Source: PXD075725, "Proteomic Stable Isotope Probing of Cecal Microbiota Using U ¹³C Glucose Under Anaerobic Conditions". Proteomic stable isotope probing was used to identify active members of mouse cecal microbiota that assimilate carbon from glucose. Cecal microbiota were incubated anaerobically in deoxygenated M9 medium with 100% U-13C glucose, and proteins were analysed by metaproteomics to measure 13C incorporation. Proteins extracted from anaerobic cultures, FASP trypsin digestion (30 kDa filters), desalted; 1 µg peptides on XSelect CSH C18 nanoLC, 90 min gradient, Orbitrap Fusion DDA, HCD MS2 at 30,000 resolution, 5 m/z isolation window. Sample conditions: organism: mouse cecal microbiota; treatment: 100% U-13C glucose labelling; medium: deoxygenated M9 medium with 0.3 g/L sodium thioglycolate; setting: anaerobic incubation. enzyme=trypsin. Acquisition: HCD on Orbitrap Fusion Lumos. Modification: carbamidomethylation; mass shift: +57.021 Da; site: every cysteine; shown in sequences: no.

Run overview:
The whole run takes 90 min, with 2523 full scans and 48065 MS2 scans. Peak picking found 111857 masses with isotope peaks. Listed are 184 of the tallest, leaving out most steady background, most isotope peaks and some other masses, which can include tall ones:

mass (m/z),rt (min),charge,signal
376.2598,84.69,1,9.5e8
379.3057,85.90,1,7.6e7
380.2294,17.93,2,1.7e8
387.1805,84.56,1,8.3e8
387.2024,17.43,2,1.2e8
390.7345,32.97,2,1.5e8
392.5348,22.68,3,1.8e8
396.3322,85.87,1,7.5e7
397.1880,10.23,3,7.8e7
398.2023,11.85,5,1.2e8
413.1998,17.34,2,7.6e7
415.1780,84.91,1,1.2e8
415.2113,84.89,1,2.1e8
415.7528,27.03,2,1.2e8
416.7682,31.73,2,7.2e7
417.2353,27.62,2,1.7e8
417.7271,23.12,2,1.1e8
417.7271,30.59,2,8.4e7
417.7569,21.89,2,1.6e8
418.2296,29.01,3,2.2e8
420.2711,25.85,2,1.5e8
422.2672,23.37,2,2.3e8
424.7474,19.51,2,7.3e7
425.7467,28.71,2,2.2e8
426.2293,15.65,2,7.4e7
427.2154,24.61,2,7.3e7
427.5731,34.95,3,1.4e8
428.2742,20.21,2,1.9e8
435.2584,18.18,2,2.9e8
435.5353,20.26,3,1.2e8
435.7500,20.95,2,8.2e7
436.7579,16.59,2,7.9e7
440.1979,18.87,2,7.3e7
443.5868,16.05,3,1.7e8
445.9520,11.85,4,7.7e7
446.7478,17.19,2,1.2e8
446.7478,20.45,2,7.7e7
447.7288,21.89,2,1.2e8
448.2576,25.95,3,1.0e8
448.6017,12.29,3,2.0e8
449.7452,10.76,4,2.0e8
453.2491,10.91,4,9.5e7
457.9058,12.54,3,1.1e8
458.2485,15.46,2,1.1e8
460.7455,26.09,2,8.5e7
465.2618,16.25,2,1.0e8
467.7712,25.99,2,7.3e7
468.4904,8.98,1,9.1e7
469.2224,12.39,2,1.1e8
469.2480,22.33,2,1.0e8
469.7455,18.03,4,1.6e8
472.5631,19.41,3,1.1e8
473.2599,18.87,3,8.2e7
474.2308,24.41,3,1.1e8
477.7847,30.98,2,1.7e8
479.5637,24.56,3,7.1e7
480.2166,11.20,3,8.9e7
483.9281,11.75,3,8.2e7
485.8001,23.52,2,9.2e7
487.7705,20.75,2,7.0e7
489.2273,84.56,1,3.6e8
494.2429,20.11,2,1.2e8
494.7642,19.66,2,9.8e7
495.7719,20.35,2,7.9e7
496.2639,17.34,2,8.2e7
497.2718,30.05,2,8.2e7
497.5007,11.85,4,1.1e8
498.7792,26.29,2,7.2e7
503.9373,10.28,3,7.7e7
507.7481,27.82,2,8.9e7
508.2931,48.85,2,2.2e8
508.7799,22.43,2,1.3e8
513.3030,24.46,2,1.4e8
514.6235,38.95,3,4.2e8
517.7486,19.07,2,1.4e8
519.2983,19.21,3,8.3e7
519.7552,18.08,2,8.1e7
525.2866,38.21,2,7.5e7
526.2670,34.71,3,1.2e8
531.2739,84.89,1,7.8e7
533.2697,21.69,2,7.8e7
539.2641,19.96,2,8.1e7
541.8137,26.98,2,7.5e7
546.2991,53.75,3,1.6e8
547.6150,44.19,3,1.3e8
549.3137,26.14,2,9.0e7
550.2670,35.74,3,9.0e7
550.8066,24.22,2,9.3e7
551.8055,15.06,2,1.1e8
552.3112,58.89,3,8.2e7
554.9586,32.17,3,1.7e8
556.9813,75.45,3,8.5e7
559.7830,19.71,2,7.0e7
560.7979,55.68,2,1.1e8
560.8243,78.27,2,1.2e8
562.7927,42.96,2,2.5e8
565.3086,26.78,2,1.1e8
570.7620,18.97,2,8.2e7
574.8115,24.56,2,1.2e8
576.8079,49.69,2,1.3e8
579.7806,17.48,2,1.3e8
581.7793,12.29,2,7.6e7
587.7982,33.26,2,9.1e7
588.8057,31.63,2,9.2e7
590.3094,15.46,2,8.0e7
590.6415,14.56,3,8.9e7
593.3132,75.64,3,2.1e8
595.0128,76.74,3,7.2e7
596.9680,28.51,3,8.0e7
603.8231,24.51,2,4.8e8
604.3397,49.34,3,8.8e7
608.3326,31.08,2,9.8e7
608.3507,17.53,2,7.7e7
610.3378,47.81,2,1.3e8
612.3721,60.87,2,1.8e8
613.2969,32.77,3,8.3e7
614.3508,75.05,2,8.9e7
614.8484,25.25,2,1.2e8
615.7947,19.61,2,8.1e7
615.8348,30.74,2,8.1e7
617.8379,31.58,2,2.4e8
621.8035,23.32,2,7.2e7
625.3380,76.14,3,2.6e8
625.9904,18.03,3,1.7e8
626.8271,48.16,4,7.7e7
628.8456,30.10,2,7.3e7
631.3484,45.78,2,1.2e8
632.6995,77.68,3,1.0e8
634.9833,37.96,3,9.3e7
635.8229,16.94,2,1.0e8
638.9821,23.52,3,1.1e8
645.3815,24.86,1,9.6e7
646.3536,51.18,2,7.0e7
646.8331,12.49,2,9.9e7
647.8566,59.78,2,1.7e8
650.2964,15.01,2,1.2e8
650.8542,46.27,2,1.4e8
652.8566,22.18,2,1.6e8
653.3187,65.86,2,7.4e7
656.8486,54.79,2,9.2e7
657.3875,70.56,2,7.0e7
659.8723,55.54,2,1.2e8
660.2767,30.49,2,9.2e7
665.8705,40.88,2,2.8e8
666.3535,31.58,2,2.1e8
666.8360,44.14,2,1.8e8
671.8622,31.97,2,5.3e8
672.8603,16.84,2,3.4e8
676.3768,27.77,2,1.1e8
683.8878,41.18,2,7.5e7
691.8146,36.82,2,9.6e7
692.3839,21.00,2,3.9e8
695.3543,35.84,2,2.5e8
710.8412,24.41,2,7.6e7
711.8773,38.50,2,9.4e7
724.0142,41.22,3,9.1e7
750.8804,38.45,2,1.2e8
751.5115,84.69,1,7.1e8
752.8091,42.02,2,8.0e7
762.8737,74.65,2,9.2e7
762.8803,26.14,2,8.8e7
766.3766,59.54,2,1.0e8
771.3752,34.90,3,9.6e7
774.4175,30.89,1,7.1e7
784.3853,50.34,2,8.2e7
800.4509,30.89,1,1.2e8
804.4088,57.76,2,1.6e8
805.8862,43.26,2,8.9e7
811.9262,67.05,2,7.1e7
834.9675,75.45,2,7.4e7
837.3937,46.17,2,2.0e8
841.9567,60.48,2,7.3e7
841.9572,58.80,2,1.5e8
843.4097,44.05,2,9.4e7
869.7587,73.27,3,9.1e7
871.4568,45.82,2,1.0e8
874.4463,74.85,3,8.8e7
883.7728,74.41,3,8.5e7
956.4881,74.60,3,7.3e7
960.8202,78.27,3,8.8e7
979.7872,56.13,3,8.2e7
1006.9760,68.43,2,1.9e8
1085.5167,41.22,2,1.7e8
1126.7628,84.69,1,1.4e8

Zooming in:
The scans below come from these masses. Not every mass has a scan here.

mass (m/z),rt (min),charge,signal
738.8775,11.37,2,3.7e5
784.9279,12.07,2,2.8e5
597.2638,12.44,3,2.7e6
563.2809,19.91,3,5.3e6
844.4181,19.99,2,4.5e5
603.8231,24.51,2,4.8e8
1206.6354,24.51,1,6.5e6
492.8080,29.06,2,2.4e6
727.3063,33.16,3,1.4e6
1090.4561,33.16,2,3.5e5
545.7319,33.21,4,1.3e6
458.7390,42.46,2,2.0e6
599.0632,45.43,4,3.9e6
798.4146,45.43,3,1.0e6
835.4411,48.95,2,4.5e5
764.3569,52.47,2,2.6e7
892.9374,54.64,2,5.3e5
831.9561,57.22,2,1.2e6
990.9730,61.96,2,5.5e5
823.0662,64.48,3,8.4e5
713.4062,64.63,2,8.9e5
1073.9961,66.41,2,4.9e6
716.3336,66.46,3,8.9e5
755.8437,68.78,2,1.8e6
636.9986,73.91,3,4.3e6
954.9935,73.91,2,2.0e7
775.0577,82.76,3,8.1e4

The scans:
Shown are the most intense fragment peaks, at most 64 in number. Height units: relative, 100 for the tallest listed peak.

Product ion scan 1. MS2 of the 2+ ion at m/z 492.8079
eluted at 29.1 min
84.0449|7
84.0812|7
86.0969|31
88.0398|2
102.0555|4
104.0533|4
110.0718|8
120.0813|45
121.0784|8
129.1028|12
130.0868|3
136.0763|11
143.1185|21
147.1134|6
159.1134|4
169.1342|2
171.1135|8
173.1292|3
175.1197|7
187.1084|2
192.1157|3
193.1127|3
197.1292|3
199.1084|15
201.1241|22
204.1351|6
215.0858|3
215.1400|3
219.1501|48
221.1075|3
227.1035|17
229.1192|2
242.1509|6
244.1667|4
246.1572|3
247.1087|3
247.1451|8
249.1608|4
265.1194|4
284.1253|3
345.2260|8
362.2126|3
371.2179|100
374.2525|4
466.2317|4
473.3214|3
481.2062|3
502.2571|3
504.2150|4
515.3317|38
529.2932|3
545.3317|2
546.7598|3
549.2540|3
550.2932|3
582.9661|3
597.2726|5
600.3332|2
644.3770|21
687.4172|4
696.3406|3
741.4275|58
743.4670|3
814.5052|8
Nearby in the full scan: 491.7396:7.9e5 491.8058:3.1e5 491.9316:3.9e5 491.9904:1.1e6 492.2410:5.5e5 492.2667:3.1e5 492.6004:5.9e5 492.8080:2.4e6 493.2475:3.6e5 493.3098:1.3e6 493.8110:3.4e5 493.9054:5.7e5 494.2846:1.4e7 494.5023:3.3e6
Match: AVAVVVEGIK (confidence 85%)
Peak identities: 84.0449 [imm(E-H2O)]; 84.0812 [imm(K-NH3)]; 86.0969 [imm(L/I)]; 102.0555 [imm(E)]; 129.1028 [y1-H2O]; 130.0868 [y1-NH3]; 143.1185 [a2]; 147.1134 [y1]; 171.1135 [b2]; 242.1509 [b3]; 545.3317 [y5]; 743.4670 [y7]; 814.5052 [y8]

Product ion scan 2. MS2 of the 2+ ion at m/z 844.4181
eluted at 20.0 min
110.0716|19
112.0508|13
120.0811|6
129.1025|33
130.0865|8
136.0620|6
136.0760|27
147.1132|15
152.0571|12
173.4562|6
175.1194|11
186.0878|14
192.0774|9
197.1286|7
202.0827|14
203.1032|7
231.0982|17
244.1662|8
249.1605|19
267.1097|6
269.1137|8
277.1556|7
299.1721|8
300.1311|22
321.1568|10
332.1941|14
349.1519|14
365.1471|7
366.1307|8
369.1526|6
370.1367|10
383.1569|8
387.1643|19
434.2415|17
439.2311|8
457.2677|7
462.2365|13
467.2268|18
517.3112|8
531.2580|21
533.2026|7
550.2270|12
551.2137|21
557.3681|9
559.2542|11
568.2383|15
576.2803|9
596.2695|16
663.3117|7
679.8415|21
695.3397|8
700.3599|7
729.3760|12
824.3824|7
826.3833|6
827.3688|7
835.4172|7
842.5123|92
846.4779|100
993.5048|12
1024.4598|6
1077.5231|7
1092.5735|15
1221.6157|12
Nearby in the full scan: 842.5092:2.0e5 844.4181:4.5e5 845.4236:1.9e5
Match: TEVHEVEEAFGKGQK (confidence 99%)
Peak identities: 110.0716 [imm(H)]; 120.0811 [imm(F)]; 129.1025 [y1-H2O]; 130.0865 [y1-NH3]; 147.1132 [y1]; 203.1032 [a2]; 231.0982 [b2]; 332.1941 [y3]; 439.2311 [a4]; 467.2268 [b4]; 517.3112 [y5]; 596.2695 [b5]; 679.8415 [y12(2+)]; 695.3397 [b6]; 729.3760 [y13(2+)]; 824.3824 [b7]; 835.4172 [p-H2O(2+)]; 993.5048 [y9]; 1024.4598 [b9]; 1092.5735 [y10]; 1221.6157 [y11]

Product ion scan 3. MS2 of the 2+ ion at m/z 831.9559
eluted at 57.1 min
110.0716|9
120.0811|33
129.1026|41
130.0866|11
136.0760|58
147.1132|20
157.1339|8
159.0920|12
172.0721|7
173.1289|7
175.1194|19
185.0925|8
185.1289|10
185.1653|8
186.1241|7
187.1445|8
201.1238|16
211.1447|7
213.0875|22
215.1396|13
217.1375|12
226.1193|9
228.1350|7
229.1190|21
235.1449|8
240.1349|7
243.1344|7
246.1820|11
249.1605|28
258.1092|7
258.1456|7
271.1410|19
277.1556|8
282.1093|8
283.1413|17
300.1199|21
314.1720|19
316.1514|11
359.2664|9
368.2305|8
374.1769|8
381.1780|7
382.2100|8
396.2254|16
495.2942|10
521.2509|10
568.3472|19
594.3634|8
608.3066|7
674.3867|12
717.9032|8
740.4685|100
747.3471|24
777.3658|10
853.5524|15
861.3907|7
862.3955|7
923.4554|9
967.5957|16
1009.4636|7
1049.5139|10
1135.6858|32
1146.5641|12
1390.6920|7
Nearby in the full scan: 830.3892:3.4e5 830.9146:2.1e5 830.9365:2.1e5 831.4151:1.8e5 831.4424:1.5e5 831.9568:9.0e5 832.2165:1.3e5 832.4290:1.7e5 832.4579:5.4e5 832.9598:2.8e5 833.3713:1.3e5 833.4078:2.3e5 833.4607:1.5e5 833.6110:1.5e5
Match: IDSPDPANIPGNILVK (confidence 99%)
Peak identities: 129.1026 [y1-H2O]; 130.0866 [y1-NH3]; 147.1132 [y1]; 201.1238 [a2]; 229.1190 [b2]; 246.1820 [y2]; 282.1093 [int. DSP-H2O]; 283.1413 [int. PAN]; 300.1199 [int. DSP]; 316.1514 [b3]; 359.2664 [y3]; 381.1780 [int. PDPA]; 382.2100 [int. NIPG]; 396.2254 [int. PANI]; 495.2942 [int. PGNIL]; 568.3472 [y11(2+)]; 594.3634 [int. PGNILV]; 608.3066 [int. PDPANI]; 674.3867 [y13(2+)]; 717.9032 [y14(2+)]; 740.4685 [y7]; 853.5524 [y8]; 923.4554 [b9]; 967.5957 [y9]; 1135.6858 [y11]

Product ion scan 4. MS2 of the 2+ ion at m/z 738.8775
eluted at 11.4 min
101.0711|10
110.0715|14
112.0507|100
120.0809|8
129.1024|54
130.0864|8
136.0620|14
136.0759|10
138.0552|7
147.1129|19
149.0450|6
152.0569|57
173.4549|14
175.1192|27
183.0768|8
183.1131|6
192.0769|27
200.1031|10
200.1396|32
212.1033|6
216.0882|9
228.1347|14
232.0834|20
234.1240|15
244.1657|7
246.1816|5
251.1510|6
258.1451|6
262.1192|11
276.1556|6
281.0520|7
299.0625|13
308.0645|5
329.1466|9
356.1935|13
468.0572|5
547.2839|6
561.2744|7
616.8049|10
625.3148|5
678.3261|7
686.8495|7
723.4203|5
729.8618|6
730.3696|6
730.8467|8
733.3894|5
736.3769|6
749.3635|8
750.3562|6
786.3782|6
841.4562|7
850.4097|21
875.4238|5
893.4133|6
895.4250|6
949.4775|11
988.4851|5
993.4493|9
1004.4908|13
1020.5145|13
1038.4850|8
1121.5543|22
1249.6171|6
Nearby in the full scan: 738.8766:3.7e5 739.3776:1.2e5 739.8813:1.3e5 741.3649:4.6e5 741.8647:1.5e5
Match: NLQTAVTACNKEK (confidence 99%)
Peak identities: 101.0711 [imm(Q)]; 129.1024 [y1-H2O]; 130.0864 [y1-NH3]; 147.1129 [y1]; 200.1396 [a2]; 228.1347 [b2]; 258.1451 [y2-H2O]; 276.1556 [y2]; 356.1935 [b3]; 616.8049 [y11-NH3(2+)]; 625.3148 [y11(2+)]; 678.3261 [y5]; 730.3696 [p-NH3(2+)]; 749.3635 [y6]; 850.4097 [y7]; 949.4775 [y8]; 1020.5145 [y9]; 1121.5543 [y10]; 1249.6171 [y11]

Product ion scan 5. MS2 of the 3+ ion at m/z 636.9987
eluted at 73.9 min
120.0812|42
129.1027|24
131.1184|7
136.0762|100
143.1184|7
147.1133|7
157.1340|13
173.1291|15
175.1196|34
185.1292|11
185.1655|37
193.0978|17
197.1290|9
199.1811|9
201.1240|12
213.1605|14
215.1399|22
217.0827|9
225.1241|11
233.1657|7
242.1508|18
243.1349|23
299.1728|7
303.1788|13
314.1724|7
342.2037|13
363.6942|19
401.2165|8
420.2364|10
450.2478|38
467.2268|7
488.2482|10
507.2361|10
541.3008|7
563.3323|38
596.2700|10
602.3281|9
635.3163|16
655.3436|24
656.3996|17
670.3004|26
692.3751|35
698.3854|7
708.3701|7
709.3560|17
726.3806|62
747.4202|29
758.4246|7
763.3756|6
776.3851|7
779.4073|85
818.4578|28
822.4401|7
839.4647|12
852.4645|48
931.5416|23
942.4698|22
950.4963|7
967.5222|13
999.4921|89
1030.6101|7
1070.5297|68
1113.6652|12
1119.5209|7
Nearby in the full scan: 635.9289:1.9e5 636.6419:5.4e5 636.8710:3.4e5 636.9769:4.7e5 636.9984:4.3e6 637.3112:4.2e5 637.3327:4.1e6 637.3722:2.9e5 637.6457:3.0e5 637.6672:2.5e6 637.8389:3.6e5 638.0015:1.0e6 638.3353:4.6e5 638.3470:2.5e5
Match: LQEGINALAGYSEIFQR (confidence 99%)
Peak identities: 120.0812 [imm(F)]; 136.0762 [imm(Y)]; 157.1340 [int. AL-CO]; 175.1196 [y1]; 185.1292 [int. AL]; 215.1399 [int. EI-CO]; 217.0827 [int. SE]; 225.1241 [b2-NH3]; 242.1508 [b2]; 243.1349 [int. EI]; 299.1728 [int. INA]; 303.1788 [y2]; 450.2478 [y3]; 541.3008 [b5]; 563.3323 [y4]; 655.3436 [b6]; 692.3751 [y5]; 698.3854 [a7]; 708.3701 [b7-H2O]; 709.3560 [b7-NH3]; 726.3806 [b7]; 779.4073 [y6]; 822.4401 [b8-NH3]; 839.4647 [b8]; 942.4698 [y7]; 950.4963 [b10-NH3]; 967.5222 [b10]; 999.4921 [y8]; 1070.5297 [y9]

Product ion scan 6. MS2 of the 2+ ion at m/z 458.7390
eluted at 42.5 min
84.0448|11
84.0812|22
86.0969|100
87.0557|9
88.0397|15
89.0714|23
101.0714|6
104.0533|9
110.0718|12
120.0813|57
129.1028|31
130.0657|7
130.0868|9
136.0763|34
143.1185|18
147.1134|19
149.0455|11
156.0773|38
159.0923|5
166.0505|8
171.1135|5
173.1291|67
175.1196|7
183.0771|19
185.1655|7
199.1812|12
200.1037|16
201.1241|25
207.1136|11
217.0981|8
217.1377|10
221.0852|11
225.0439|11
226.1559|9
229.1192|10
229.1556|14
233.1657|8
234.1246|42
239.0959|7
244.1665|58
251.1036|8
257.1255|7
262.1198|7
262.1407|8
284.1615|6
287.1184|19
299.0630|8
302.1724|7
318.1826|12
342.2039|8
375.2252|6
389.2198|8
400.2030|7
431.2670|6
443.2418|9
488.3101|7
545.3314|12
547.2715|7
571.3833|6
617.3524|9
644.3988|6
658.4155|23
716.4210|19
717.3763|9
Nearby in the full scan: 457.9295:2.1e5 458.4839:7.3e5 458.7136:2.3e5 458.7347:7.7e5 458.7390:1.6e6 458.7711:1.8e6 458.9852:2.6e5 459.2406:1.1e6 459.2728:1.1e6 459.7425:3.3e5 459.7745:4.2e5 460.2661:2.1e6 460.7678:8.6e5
Match: AQGLFLMH (confidence 85%)
Peak identities: 84.0448 [imm(Q-NH3)]; 86.0969 [imm(L/I)]; 101.0714 [imm(Q)]; 104.0533 [imm(M)]; 110.0718 [imm(H)]; 120.0813 [imm(F)]; 156.0773 [y1]; 183.0771 [b2-NH3]; 200.1037 [b2]; 257.1255 [b3]; 287.1184 [y2]; 318.1826 [int. GLF]; 400.2030 [y3]; 431.2670 [int. GLFL]; 547.2715 [y4]; 717.3763 [y6]

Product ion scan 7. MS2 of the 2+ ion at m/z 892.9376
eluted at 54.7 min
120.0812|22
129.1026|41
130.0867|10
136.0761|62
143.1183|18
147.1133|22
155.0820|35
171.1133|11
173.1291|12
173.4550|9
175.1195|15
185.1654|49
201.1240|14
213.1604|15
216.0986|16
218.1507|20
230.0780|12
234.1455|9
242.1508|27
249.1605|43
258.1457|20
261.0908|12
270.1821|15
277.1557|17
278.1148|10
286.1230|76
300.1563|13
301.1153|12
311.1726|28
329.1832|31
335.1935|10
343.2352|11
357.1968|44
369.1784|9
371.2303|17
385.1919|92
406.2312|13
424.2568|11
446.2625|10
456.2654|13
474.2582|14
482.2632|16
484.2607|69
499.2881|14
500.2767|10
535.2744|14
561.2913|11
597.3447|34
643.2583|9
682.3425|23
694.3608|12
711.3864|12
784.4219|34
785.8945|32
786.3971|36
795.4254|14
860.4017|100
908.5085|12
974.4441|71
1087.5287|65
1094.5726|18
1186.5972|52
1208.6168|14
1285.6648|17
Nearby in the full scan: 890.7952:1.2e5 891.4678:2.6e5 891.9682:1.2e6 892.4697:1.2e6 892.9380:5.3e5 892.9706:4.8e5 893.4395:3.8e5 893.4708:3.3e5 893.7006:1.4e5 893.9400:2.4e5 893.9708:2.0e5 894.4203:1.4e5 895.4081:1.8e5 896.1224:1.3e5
Match: LYNDANGELLFEATSK (confidence 99%)
Peak identities: 120.0812 [imm(F)]; 129.1026 [y1-H2O]; 130.0867 [y1-NH3]; 136.0761 [imm(Y)]; 147.1133 [y1]; 234.1455 [y2]; 249.1605 [a2]; 277.1557 [b2]; 335.1935 [y3]; 406.2312 [y4]; 535.2744 [y5]; 682.3425 [y6]; 795.4254 [y7]; 908.5085 [y8]; 1094.5726 [y10]; 1208.6168 [y11]
Probably co-isolated: VIPGMVVINPSDDVEAK/2 at m/z 891.97, with 213.1604 [b2]; 218.1507 [y2]; 446.2625 [y4]; 561.2913 [y5]; 597.3447 [b6]; 860.4017 [y8]; 974.4441 [y9]; 1087.5287 [y10]; 1186.5972 [y11]; 1285.6648 [y12]

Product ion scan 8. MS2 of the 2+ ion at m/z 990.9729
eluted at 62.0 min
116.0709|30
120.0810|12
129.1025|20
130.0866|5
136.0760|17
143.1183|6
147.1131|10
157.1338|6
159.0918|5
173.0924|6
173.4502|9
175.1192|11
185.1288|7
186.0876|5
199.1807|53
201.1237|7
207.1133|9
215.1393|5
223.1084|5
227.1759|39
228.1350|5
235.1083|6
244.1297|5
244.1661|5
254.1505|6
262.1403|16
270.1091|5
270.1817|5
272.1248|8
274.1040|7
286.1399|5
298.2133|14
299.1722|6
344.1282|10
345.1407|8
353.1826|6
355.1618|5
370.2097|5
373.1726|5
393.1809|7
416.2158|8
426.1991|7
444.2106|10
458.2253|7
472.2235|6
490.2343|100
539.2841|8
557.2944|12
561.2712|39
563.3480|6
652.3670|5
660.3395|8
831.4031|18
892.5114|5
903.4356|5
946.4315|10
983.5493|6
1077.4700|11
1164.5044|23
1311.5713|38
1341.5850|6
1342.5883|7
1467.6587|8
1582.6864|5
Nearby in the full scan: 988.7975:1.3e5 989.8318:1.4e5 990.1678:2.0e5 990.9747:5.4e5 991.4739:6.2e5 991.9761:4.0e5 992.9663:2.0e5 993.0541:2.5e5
Match: IIATDGVFSMDGNVAPMDK (confidence 99%)
Peak identities: 120.0810 [imm(F)]; 129.1025 [y1-H2O]; 130.0866 [y1-NH3]; 147.1131 [y1]; 157.1338 [int. IA-CO]; 173.0924 [int. AT]; 185.1288 [int. IA]; 199.1807 [a2]; 207.1133 [int. FS-CO]; 227.1759 [b2]; 235.1083 [int. FS]; 244.1297 [y2-H2O]; 262.1403 [y2]; 272.1248 [int. DGV]; 274.1040 [int. TDG]; 298.2133 [b3]; 344.1282 [int. PMD]; 345.1407 [int. ATDG]; 373.1726 [int. TDGV]; 393.1809 [y3]; 472.2235 [y4-H2O]; 490.2343 [y4]; 561.2712 [y5]; 652.3670 [b7-H2O]; 660.3395 [y6]; 831.4031 [y8]; 946.4315 [y9]; 1077.4700 [y10]; 1164.5044 [y11]; 1311.5713 [y12]; 1467.6587 [y14]; 1582.6864 [y15]

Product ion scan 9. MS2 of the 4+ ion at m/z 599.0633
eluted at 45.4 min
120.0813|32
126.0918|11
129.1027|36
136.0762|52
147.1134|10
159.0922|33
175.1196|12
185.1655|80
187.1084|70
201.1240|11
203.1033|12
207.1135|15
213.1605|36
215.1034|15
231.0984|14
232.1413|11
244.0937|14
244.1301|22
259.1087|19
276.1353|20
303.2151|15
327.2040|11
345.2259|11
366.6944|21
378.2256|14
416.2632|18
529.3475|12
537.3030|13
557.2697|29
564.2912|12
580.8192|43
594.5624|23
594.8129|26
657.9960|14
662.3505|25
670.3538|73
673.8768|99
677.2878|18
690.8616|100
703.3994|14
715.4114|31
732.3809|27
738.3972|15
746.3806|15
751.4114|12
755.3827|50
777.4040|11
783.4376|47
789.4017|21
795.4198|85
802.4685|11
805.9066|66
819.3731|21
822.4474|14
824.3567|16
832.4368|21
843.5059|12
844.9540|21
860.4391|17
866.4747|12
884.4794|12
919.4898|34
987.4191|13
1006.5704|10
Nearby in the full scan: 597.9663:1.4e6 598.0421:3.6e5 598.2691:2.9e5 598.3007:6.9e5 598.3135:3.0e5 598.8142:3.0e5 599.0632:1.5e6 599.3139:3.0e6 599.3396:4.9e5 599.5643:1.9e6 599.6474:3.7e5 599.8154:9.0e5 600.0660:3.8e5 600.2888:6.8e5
Match: VERGDILTEGYSTEKGELALGR (confidence 99%)
Peak identities: 136.0762 [imm(Y)]; 175.1196 [y1]; 201.1240 [a2]; 203.1033 [int. TE-CO]; 231.0984 [int. TE]; 232.1413 [y2]; 345.2259 [y3]; 416.2632 [y4]; 529.3475 [y5]; 537.3030 [y10(2+)]; 557.2697 [b5]; 580.8192 [y11(2+)]; 594.5624 [p-H2O(4+)]; 594.8129 [p-NH3(4+)]; 662.3505 [y12(2+)]; 670.3538 [b6]; 690.8616 [y13(2+)]; 715.4114 [y7]; 746.3806 [y14-H2O(2+)]; 755.3827 [y14(2+)]; 783.4376 [b7]; 805.9066 [y15(2+)]; 843.5059 [y8]; 866.4747 [b8-H2O]; 884.4794 [b8]

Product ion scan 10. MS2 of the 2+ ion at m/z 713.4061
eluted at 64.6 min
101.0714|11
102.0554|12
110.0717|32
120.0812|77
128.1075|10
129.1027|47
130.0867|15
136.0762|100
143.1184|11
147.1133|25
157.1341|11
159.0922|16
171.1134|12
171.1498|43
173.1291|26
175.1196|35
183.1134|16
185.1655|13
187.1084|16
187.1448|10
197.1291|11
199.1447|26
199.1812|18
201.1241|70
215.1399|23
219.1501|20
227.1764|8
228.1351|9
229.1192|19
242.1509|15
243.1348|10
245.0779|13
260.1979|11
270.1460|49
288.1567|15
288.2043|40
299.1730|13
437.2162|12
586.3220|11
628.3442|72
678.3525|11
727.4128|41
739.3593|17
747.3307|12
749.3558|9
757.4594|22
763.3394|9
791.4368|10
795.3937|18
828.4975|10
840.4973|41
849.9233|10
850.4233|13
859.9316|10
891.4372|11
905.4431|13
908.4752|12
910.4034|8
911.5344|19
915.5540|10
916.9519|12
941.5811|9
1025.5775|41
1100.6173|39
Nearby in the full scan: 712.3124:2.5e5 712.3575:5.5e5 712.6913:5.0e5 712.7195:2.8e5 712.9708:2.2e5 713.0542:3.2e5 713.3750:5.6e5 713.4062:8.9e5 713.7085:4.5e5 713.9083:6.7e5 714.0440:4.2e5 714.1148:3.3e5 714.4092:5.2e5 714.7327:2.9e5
Match: SSLINAIVPGADLR (confidence 95%)
Peak identities: 175.1196 [y1]; 270.1460 [b3-H2O]; 288.1567 [b3]; 288.2043 [y2]; 299.1730 [int. INA]; 586.3220 [b6]; 628.3442 [y6]; 727.4128 [y7]; 840.4973 [y8]; 911.5344 [y9]; 1025.5775 [y10]

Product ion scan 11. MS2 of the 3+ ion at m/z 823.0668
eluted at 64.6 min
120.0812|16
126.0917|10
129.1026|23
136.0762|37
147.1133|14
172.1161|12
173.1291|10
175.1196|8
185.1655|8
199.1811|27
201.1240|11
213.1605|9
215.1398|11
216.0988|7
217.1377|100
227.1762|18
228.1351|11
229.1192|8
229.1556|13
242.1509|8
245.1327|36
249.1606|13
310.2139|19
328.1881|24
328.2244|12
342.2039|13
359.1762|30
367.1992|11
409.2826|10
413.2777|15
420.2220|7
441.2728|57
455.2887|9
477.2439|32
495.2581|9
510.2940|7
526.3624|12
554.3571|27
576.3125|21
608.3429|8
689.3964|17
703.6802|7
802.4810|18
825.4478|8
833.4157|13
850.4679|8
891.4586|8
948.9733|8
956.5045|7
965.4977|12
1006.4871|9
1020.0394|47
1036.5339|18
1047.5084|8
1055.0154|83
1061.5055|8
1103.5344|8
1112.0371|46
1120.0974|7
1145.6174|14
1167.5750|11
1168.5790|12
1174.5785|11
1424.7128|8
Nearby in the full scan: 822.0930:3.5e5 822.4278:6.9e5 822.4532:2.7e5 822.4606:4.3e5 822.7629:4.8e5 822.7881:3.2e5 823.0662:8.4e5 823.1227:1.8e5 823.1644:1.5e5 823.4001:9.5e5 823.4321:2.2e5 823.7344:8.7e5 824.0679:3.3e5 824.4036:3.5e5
Match: MINPDDASAKGTVMADELIQGYK (confidence 99%)
Peak identities: 129.1026 [y1-H2O]; 136.0762 [imm(Y)]; 147.1133 [y1]; 173.1291 [int. TV-CO]; 199.1811 [int. LI-CO]; 201.1240 [int. TV]; 217.1377 [a2]; 227.1762 [int. LI]; 228.1351 [int. IN]; 242.1509 [int. IQ]; 245.1327 [b2]; 359.1762 [b3]; 367.1992 [y3]; 495.2581 [y4]; 608.3429 [y5]; 703.6802 [y20(3+)]; 850.4679 [y7]; 891.4586 [y17(2+)]; 948.9733 [y18(2+)]; 965.4977 [y8]; 1006.4871 [y19(2+)]; 1036.5339 [y9]; 1055.0154 [y20(2+)]; 1112.0371 [y21(2+)]; 1167.5750 [y10]; 1168.5790 [y22(2+)]; 1424.7128 [y13]
Probably co-isolated: NALKDAGYSASQIDEVILVGGSTR/3 at m/z 822.09, with 175.1196 [y1]; 420.2220 [y4]; 477.2439 [y5]; 576.3125 [y6]; 689.3964 [y7]; 802.4810 [y8]; 833.4157 [b8]; 1145.6174 [y11]

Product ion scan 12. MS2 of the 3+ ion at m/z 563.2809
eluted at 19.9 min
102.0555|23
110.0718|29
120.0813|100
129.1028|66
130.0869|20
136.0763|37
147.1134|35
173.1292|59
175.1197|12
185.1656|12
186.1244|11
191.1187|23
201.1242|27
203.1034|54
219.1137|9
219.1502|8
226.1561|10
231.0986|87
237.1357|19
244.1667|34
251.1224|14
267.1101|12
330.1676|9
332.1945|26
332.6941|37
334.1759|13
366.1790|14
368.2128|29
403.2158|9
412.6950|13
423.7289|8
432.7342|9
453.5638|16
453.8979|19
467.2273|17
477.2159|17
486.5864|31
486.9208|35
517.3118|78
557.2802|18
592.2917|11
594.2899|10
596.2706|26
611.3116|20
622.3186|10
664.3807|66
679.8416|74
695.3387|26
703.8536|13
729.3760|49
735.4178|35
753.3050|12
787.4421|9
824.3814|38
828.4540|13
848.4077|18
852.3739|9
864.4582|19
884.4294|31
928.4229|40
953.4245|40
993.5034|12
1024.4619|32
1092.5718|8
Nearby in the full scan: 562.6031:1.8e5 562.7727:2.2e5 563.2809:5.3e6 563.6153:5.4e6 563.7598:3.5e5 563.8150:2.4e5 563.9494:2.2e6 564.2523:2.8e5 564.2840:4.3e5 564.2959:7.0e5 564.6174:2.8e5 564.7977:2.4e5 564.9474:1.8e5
The same neutral mass as scan 2, at another charge and at about the same time. The peaks in common include that scan's b9, y1, y3, y5, y9, y10, y12(2+) and y13(2+).
Match: TEVHEVEEAFGKGQK (confidence 99%)
Peak identities: 102.0555 [imm(E)]; 110.0718 [imm(H)]; 120.0813 [imm(F)]; 129.1028 [y1-H2O]; 130.0869 [y1-NH3]; 147.1134 [y1]; 186.1244 [int. GK]; 191.1187 [int. AF-CO]; 203.1034 [a2]; 219.1137 [int. AF]; 231.0986 [b2]; 237.1357 [int. VH]; 267.1101 [int. HE]; 330.1676 [b3]; 332.1945 [y3]; 332.6941 [y6(2+)]; 366.1790 [int. EVH]; 368.2128 [y7(2+)]; 412.6950 [b7(2+)]; 423.7289 [y8-H2O(2+)]; 432.7342 [y8(2+)]; 453.5638 [y12(3+)]; 453.8979 [y12(3+)+i]; 467.2273 [b4]; 477.2159 [b8(2+)]; 486.5864 [y13(3+)]; 486.9208 [y13(3+)+i]; 517.3118 [y5]; 557.2802 [p-H2O(3+)]; 596.2706 [b5]; 611.3116 [y11(2+)]; 664.3807 [y6]; 679.8416 [y12(2+)]; 695.3387 [b6]; 729.3760 [y13(2+)]; 735.4178 [y7]; 824.3814 [b7]; 864.4582 [y8]; 953.4245 [b8]; 993.5034 [y9]; 1024.4619 [b9]; 1092.5718 [y10]

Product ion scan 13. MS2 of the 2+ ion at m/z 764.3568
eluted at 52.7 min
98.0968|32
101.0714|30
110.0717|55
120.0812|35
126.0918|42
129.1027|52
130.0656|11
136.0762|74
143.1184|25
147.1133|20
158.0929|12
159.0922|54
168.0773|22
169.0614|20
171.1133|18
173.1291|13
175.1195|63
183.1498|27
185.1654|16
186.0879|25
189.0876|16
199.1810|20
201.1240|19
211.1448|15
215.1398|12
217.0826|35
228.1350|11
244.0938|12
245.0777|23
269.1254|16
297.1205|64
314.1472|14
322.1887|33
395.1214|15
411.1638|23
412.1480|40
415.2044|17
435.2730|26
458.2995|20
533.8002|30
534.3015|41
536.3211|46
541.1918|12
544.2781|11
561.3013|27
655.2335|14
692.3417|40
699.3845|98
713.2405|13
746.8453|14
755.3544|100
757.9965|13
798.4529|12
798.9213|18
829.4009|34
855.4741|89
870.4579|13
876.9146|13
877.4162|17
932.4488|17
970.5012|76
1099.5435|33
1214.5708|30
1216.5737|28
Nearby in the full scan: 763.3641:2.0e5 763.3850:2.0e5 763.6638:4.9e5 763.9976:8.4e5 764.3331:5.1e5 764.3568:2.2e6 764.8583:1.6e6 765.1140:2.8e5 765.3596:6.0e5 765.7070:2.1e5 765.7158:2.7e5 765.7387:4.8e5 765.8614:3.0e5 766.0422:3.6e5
Match: QGQDEDGVYTLFR (confidence 99%)
Peak identities: 101.0714 [a1]; 120.0812 [imm(F)]; 136.0762 [imm(Y)]; 158.0929 [a2]; 168.0773 [b2-H2O]; 169.0614 [b2-NH3]; 175.1195 [y1]; 186.0879 [b2]; 215.1398 [int. TL]; 217.0826 [int. DE-CO]; 244.0938 [int. QD]; 245.0777 [int. DE]; 297.1205 [b3-NH3]; 314.1472 [b3]; 322.1887 [y2]; 411.1638 [b4-H2O]; 412.1480 [b4-NH3]; 435.2730 [y3]; 536.3211 [y4]; 541.1918 [b5-NH3]; 655.2335 [b6-H2O]; 699.3845 [y5]; 713.2405 [b7-NH3]; 755.3544 [p-H2O(2+)]; 798.4529 [y6]; 855.4741 [y7]; 970.5012 [y8]; 1099.5435 [y9]; 1214.5708 [y10]

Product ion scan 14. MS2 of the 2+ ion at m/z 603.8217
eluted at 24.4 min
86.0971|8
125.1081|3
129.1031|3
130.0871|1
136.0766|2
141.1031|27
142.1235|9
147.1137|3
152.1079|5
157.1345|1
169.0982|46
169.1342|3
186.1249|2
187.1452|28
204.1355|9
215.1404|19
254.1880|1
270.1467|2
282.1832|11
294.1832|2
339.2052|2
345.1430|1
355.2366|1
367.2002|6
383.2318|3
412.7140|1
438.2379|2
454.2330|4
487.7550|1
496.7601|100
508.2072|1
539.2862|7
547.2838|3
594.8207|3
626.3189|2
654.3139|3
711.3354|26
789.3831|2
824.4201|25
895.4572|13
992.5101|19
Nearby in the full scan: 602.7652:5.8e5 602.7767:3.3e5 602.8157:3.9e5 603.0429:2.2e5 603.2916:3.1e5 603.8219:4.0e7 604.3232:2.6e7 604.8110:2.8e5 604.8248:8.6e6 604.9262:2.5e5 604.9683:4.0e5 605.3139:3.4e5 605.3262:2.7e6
Match: LTPAIGDTAYGK (confidence 99%)
Peak identities: 86.0971 [imm(L/I)]; 129.1031 [y1-H2O]; 130.0871 [y1-NH3]; 136.0766 [imm(Y)]; 141.1031 [int. PA-CO]; 147.1137 [y1]; 169.0982 [int. PA]; 186.1249 [y2-H2O]; 187.1452 [a2]; 204.1355 [y2]; 215.1404 [b2]; 270.1467 [int. TPA]; 282.1832 [int. PAI]; 294.1832 [b3-H2O]; 339.2052 [int. PAIG]; 345.1430 [int. GDTA]; 355.2366 [a4]; 367.2002 [y3]; 383.2318 [b4]; 412.7140 [y8(2+)]; 438.2379 [y4]; 454.2330 [int. PAIGD]; 487.7550 [y10-H2O(2+)]; 496.7601 [y10(2+)]; 539.2862 [y5]; 547.2838 [y11(2+)]; 594.8207 [p-H2O(2+)]; 654.3139 [y6]; 711.3354 [y7]; 824.4201 [y8]; 895.4572 [y9]; 992.5101 [y10]

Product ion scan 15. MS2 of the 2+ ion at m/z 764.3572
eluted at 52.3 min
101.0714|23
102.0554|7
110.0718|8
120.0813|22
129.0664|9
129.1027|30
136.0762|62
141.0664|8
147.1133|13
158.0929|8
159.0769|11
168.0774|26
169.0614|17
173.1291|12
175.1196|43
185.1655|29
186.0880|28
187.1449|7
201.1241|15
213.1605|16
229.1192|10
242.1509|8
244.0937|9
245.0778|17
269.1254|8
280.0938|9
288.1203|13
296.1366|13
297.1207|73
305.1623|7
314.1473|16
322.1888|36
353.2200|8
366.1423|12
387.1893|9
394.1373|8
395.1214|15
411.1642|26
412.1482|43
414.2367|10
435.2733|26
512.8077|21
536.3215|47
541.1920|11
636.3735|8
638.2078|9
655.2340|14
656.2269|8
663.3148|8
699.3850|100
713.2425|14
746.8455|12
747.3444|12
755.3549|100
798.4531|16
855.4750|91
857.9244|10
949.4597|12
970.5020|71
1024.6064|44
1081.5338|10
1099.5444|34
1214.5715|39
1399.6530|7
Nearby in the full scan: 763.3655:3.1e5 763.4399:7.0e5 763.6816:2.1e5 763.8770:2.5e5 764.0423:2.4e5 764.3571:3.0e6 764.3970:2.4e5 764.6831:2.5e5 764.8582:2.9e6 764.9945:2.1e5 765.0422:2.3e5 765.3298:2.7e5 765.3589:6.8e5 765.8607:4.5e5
Same precursor as scan 13 and at about the same time. Recurring here: that scan's y3, y4, y5, y6, y7, y8, y9 and y10.
Match: QGQDEDGVYTLFR (confidence 99%)
Peak identities: 101.0714 [a1]; 102.0554 [imm(E)]; 120.0813 [imm(F)]; 136.0762 [imm(Y)]; 158.0929 [a2]; 168.0774 [b2-H2O]; 169.0614 [b2-NH3]; 175.1196 [y1]; 186.0880 [b2]; 244.0937 [int. QD]; 245.0778 [int. DE]; 296.1366 [b3-H2O]; 297.1207 [b3-NH3]; 305.1623 [y2-NH3]; 314.1473 [b3]; 322.1888 [y2]; 411.1642 [b4-H2O]; 412.1482 [b4-NH3]; 435.2733 [y3]; 536.3215 [y4]; 541.1920 [b5-NH3]; 655.2340 [b6-H2O]; 699.3850 [y5]; 713.2425 [b7-NH3]; 755.3549 [p-H2O(2+)]; 798.4531 [y6]; 855.4750 [y7]; 970.5020 [y8]; 1081.5338 [y9-H2O]; 1099.5444 [y9]; 1214.5715 [y10]; 1399.6530 [y12]

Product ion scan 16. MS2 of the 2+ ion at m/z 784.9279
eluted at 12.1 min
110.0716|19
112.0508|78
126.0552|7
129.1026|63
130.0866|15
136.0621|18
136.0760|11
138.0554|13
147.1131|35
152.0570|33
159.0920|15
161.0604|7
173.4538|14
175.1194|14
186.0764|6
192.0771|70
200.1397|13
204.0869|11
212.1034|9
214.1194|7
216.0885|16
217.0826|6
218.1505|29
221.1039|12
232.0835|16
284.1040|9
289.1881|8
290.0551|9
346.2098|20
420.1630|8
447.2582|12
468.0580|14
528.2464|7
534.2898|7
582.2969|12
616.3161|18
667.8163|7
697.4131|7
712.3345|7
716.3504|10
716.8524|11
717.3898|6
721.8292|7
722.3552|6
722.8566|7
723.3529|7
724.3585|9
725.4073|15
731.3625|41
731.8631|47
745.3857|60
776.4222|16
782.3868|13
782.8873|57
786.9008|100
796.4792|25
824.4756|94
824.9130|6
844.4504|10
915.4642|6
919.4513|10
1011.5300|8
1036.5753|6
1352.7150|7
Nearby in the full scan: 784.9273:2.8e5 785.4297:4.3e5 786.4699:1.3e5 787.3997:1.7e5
Match: ARAGAANIVPNSTGAAK (confidence 99%)
Peak identities: 129.1026 [y1-H2O]; 130.0866 [y1-NH3]; 147.1131 [y1]; 200.1397 [y2-H2O]; 218.1505 [y2]; 289.1881 [y3]; 346.2098 [y4]; 447.2582 [y5]; 528.2464 [int. PNSTGA]; 534.2898 [y6]; 697.4131 [a8]; 725.4073 [b8]; 745.3857 [y8]; 776.4222 [p-NH3(2+)]; 796.4792 [a9]; 824.4756 [b9]; 844.4504 [y9]

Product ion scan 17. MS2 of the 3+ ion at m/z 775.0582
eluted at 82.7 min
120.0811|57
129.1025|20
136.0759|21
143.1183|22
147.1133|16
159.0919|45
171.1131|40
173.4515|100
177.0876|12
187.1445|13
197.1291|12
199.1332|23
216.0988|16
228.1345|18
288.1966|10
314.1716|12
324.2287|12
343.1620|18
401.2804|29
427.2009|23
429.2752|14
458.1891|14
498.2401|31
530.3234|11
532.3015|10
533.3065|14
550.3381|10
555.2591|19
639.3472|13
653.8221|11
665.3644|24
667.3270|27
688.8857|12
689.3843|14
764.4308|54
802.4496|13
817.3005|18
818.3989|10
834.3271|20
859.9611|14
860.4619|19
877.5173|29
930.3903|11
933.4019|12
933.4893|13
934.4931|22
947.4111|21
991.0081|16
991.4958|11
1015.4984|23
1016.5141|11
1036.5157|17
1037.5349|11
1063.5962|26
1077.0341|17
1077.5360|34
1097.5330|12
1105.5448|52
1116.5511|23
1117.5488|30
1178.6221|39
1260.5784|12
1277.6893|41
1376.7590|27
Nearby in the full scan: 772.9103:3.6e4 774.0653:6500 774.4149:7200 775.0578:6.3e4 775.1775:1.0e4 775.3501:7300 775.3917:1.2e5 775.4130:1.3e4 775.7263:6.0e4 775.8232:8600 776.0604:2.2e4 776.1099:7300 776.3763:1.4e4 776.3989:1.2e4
Match: LGGDDFDNIVVDWIVDQFKK (confidence 99%)
Peak identities: 120.0811 [imm(F)]; 129.1025 [y1-H2O]; 143.1183 [a2]; 147.1133 [y1]; 159.0919 [imm(W)]; 171.1131 [b2]; 228.1345 [b3]; 314.1716 [int. VVD]; 343.1620 [b4]; 458.1891 [b5]; 532.3015 [y8(2+)]; 533.3065 [y4-NH3]; 550.3381 [y4]; 639.3472 [y10(2+)]; 665.3644 [y5]; 688.8857 [y11(2+)]; 689.3843 [y11(2+)+i]; 764.4308 [y6]; 802.4496 [y13(2+)]; 817.3005 [b8-NH3]; 834.3271 [b8]; 859.9611 [y14(2+)]; 860.4619 [y14(2+)+i]; 877.5173 [y7]; 930.3903 [b9-NH3]; 933.4893 [y15(2+)]; 947.4111 [b9]; 991.0081 [y16(2+)]; 1063.5962 [y8]; 1077.0341 [y18(2+)]; 1077.5360 [y18(2+)+i]; 1105.5448 [y19(2+)]; 1178.6221 [y9]; 1260.5784 [b12]; 1277.6893 [y10]; 1376.7590 [y11]

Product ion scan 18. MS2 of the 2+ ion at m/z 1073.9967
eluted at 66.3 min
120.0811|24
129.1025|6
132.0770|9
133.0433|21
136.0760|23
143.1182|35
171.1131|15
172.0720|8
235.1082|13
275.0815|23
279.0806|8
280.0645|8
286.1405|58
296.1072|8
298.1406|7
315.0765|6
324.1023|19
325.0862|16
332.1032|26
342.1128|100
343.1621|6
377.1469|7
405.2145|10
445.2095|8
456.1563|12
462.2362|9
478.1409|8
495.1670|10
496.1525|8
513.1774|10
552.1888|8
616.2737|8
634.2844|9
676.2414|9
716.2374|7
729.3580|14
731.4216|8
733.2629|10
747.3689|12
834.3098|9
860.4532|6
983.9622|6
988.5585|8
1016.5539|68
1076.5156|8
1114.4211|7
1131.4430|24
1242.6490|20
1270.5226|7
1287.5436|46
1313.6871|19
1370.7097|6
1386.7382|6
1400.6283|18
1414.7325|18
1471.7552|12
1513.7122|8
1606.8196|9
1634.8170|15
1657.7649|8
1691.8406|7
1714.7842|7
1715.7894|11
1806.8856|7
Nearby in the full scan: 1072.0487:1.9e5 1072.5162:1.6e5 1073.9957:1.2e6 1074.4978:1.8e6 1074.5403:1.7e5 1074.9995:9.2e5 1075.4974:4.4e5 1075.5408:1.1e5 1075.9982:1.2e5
Match: GLDFGGSLIRPEATGYGNCY (confidence 99%)
Peak identities: 120.0811 [imm(F)]; 133.0433 [imm(C(cam))]; 136.0760 [imm(Y)]; 143.1182 [a2]; 171.1131 [b2]; 172.0720 [int. GN]; 275.0815 [int. NC]; 286.1405 [b3]; 298.1406 [int. PEA]; 324.1023 [y2-H2O]; 332.1032 [int. GNC]; 342.1128 [y2]; 377.1469 [int. DFGG]; 456.1563 [y3]; 495.1670 [y4-H2O]; 496.1525 [y4-NH3]; 513.1774 [y4]; 616.2737 [b7-H2O]; 634.2844 [b7]; 676.2414 [y5]; 716.2374 [y6-NH3]; 729.3580 [b8-H2O]; 733.2629 [y6]; 747.3689 [b8]; 834.3098 [y7]; 860.4532 [b9]; 988.5585 [a10]; 1016.5539 [b10]; 1114.4211 [y10-NH3]; 1131.4430 [y10]; 1242.6490 [b12]; 1270.5226 [y11-NH3]; 1287.5436 [y11]; 1313.6871 [b13]; 1386.7382 [a14]; 1400.6283 [y12]; 1414.7325 [b14]; 1471.7552 [b15]; 1513.7122 [y13]; 1606.8196 [a16]; 1634.8170 [b16]; 1657.7649 [y15]; 1691.8406 [b17]; 1714.7842 [y16]; 1715.7894 [y16+i]

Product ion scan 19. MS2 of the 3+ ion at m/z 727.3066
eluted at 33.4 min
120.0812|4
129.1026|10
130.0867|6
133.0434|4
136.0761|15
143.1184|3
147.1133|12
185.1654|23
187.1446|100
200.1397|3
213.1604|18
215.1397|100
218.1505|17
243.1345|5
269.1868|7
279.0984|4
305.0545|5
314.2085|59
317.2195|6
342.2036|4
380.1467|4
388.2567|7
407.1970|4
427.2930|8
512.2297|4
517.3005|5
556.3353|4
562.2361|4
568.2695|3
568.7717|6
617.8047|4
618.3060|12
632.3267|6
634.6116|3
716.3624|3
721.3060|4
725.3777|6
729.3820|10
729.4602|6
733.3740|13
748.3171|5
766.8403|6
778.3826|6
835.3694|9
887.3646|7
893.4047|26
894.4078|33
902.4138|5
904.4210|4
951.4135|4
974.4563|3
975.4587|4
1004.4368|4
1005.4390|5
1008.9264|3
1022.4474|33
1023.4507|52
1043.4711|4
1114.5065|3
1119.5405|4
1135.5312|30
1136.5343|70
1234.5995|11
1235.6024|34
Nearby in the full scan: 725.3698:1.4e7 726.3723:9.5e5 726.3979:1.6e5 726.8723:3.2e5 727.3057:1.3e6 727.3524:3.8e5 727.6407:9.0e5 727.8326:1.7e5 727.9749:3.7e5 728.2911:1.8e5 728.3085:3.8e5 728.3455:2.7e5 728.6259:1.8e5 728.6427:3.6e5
Match: YDTMHGRFDGTVDYDMEK (confidence 90%)
Peak identities: 120.0812 [imm(F)]; 129.1026 [y1-H2O]; 130.0867 [y1-NH3]; 136.0761 [imm(Y)]; 147.1133 [y1]; 279.0984 [b2]; 380.1467 [b3]; 407.1970 [y3]; 562.2361 [b9(2+)]; 634.6116 [y16(3+)]; 721.3060 [p-H2O(3+)]; 748.3171 [b13(2+)]; 766.8403 [y13(2+)]; 835.3694 [y14(2+)]; 887.3646 [b15(2+)]; 951.4135 [y16(2+)]; 1008.9264 [y17(2+)]

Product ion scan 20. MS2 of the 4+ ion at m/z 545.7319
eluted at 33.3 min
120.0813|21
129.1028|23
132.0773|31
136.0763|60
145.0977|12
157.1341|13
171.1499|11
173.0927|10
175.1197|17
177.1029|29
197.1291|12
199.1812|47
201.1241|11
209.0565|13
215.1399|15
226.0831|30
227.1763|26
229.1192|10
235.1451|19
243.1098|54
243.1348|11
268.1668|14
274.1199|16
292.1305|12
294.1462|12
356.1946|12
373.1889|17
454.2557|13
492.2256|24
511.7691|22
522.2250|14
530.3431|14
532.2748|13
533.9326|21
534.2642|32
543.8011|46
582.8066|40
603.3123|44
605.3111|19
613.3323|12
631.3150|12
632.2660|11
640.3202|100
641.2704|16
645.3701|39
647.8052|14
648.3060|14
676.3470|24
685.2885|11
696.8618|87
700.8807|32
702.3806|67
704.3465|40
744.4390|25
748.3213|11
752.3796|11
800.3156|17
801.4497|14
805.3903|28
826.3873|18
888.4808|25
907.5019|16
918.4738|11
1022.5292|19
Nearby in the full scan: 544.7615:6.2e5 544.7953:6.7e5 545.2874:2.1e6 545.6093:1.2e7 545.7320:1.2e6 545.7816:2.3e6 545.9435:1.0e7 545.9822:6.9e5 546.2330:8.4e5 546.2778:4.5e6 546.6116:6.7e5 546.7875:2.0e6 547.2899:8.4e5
Match: YDTMHGRFDGTVDYDMEK (confidence 60%)
Peak identities: 120.0813 [imm(F)]; 129.1028 [y1-H2O]; 136.0763 [imm(Y)]; 522.2250 [y4]; 632.2660 [b11-H2O(2+)]; 641.2704 [b11(2+)]; 685.2885 [y5]; 748.3213 [b13(2+)]; 800.3156 [y6]
Probably co-isolated: NQIDAADYVDLNKR/3 at m/z 545.61, with 175.1197 [y1]; 243.1098 [b2]; 356.1946 [b3]; 530.3431 [y4]; 645.3701 [y5]; 744.4390 [y6]; 907.5019 [y7]; 1022.5292 [y8]

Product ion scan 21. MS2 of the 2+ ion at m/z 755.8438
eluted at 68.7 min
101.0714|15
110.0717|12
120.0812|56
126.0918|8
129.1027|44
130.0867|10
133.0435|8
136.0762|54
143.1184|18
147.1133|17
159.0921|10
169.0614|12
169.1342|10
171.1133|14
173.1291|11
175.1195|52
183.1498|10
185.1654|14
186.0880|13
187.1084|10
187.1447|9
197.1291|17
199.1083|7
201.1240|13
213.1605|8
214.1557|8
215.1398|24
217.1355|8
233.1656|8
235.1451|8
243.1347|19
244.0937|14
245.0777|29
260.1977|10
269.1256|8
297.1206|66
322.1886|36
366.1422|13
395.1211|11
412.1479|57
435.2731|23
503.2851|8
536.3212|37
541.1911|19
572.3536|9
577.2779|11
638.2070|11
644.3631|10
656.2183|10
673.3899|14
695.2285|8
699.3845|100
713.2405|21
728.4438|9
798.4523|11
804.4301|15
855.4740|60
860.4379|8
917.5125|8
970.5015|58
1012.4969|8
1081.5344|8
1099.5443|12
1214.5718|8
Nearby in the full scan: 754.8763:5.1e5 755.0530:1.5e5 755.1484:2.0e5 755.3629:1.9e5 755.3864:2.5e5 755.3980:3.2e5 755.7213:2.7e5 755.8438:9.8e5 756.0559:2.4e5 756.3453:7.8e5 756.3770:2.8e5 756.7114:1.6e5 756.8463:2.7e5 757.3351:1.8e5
Against scan 13, the neutral mass is about 17.03 Da lighter. Shared peaks include that scan's y3, y4, y5, y6, y7, y8, y9 and y10. Shifted by that mass: scan 13's b2 to 169.0614, b3 to 297.1206.
Match: [Gln->pyro-Glu]-QGQDEDGVYTLFR (confidence 99%)
Peak identities: 101.0714 [imm(Q)]; 120.0812 [imm(F)]; 136.0762 [imm(Y)]; 169.0614 [b2]; 175.1195 [y1]; 186.0880 [int. GQ]; 187.1447 [int. TL-CO]; 197.1291 [int. TL-H2O]; 215.1398 [int. TL]; 244.0937 [int. QD]; 245.0777 [int. DE]; 269.1256 [a3]; 297.1206 [b3]; 322.1886 [y2]; 395.1211 [b4-NH3]; 412.1479 [b4]; 435.2731 [y3]; 536.3212 [y4]; 541.1911 [b5]; 638.2070 [b6-H2O]; 656.2183 [b6]; 695.2285 [b7-H2O]; 699.3845 [y5]; 713.2405 [b7]; 798.4523 [y6]; 855.4740 [y7]; 970.5015 [y8]; 1081.5344 [y9-H2O]; 1099.5443 [y9]; 1214.5718 [y10]

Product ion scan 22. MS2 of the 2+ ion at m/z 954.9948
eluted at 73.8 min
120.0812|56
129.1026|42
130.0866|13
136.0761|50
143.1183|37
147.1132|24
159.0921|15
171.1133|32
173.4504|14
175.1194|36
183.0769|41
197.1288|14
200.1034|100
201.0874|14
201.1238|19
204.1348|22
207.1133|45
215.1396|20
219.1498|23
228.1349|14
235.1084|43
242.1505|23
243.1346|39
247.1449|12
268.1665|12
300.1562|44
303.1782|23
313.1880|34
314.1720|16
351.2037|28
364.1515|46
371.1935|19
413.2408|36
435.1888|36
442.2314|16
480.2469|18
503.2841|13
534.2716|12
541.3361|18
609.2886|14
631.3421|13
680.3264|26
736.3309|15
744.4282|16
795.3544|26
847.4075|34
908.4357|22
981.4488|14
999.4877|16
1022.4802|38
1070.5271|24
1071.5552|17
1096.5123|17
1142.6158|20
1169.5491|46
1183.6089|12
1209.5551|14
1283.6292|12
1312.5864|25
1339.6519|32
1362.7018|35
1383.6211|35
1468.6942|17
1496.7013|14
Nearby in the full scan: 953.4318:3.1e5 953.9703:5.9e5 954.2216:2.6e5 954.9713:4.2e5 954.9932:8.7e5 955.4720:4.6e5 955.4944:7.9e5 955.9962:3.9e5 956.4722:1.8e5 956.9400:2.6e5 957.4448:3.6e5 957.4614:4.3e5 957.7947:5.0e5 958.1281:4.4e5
Same neutral mass as scan 5, in a different charge state and at about the same time. Recurring here: that scan's b2, y1, y2, y8 and y9.
Match: LQEGINALAGYSEIFQR (confidence 90%)
Peak identities: 120.0812 [imm(F)]; 136.0761 [imm(Y)]; 175.1194 [y1]; 242.1505 [b2]; 303.1782 [y2]; 371.1935 [b3]; 999.4877 [y8]; 1070.5271 [y9]; 1183.6089 [y10]
Probably co-isolated: AQIEEGLFNLDAEEFGK/2 at m/z 955.46, with 147.1132 [y1]; 200.1034 [b2]; 204.1348 [y2]; 313.1880 [b3]; 351.2037 [y3]; 442.2314 [b4]; 480.2469 [y4]; 609.2886 [y5]; 680.3264 [y6]; 795.3544 [y7]; 908.4357 [y8]; 1022.4802 [y9]; 1169.5491 [y10]; 1339.6519 [y12]; 1468.6942 [y13]

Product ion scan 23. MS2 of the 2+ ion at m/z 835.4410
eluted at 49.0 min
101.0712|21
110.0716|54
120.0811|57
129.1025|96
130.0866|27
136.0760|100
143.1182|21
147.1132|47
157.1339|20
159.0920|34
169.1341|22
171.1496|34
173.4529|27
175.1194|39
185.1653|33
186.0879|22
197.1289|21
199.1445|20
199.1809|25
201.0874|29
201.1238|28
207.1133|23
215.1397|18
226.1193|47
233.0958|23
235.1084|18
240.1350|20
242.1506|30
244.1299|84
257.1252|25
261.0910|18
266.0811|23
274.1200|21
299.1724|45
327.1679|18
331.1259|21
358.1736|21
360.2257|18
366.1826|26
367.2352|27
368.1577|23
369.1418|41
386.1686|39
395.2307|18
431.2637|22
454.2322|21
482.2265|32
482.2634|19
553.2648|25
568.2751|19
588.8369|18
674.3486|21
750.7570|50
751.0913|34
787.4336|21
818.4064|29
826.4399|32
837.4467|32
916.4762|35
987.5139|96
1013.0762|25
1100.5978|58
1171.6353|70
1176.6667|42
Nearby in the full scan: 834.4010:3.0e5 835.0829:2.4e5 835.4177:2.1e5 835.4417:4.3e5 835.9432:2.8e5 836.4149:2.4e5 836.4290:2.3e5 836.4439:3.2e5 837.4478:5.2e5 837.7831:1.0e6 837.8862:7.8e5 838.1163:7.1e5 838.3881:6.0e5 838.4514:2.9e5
Match: none found

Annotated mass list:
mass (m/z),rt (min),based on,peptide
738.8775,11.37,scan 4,NLQTAVTACNKEK
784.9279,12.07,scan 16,ARAGAANIVPNSTGAAK
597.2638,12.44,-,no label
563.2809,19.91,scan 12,TEVHEVEEAFGKGQK
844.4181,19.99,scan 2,TEVHEVEEAFGKGQK
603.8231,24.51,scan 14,LTPAIGDTAYGK
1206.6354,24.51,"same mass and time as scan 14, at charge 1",LTPAIGDTAYGK
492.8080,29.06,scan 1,AVAVVVEGIK
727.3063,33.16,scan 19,YDTMHGRFDGTVDYDMEK
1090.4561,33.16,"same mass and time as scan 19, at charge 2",YDTMHGRFDGTVDYDMEK
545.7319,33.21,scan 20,YDTMHGRFDGTVDYDMEK (uncertain)
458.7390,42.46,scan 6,AQGLFLMH
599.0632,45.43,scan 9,VERGDILTEGYSTEKGELALGR
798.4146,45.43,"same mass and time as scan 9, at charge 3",VERGDILTEGYSTEKGELALGR
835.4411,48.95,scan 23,no label
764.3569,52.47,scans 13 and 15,QGQDEDGVYTLFR
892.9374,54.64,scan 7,LYNDANGELLFEATSK
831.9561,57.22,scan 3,IDSPDPANIPGNILVK
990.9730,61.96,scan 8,IIATDGVFSMDGNVAPMDK
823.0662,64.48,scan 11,MINPDDASAKGTVMADELIQGYK
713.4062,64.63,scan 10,SSLINAIVPGADLR
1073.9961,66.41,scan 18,GLDFGGSLIRPEATGYGNCY
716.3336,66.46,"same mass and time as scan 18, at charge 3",GLDFGGSLIRPEATGYGNCY
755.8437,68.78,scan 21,[Gln->pyro-Glu]-QGQDEDGVYTLFR
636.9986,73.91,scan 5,LQEGINALAGYSEIFQR
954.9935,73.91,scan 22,LQEGINALAGYSEIFQR
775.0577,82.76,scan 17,LGGDDFDNIVVDWIVDQFKK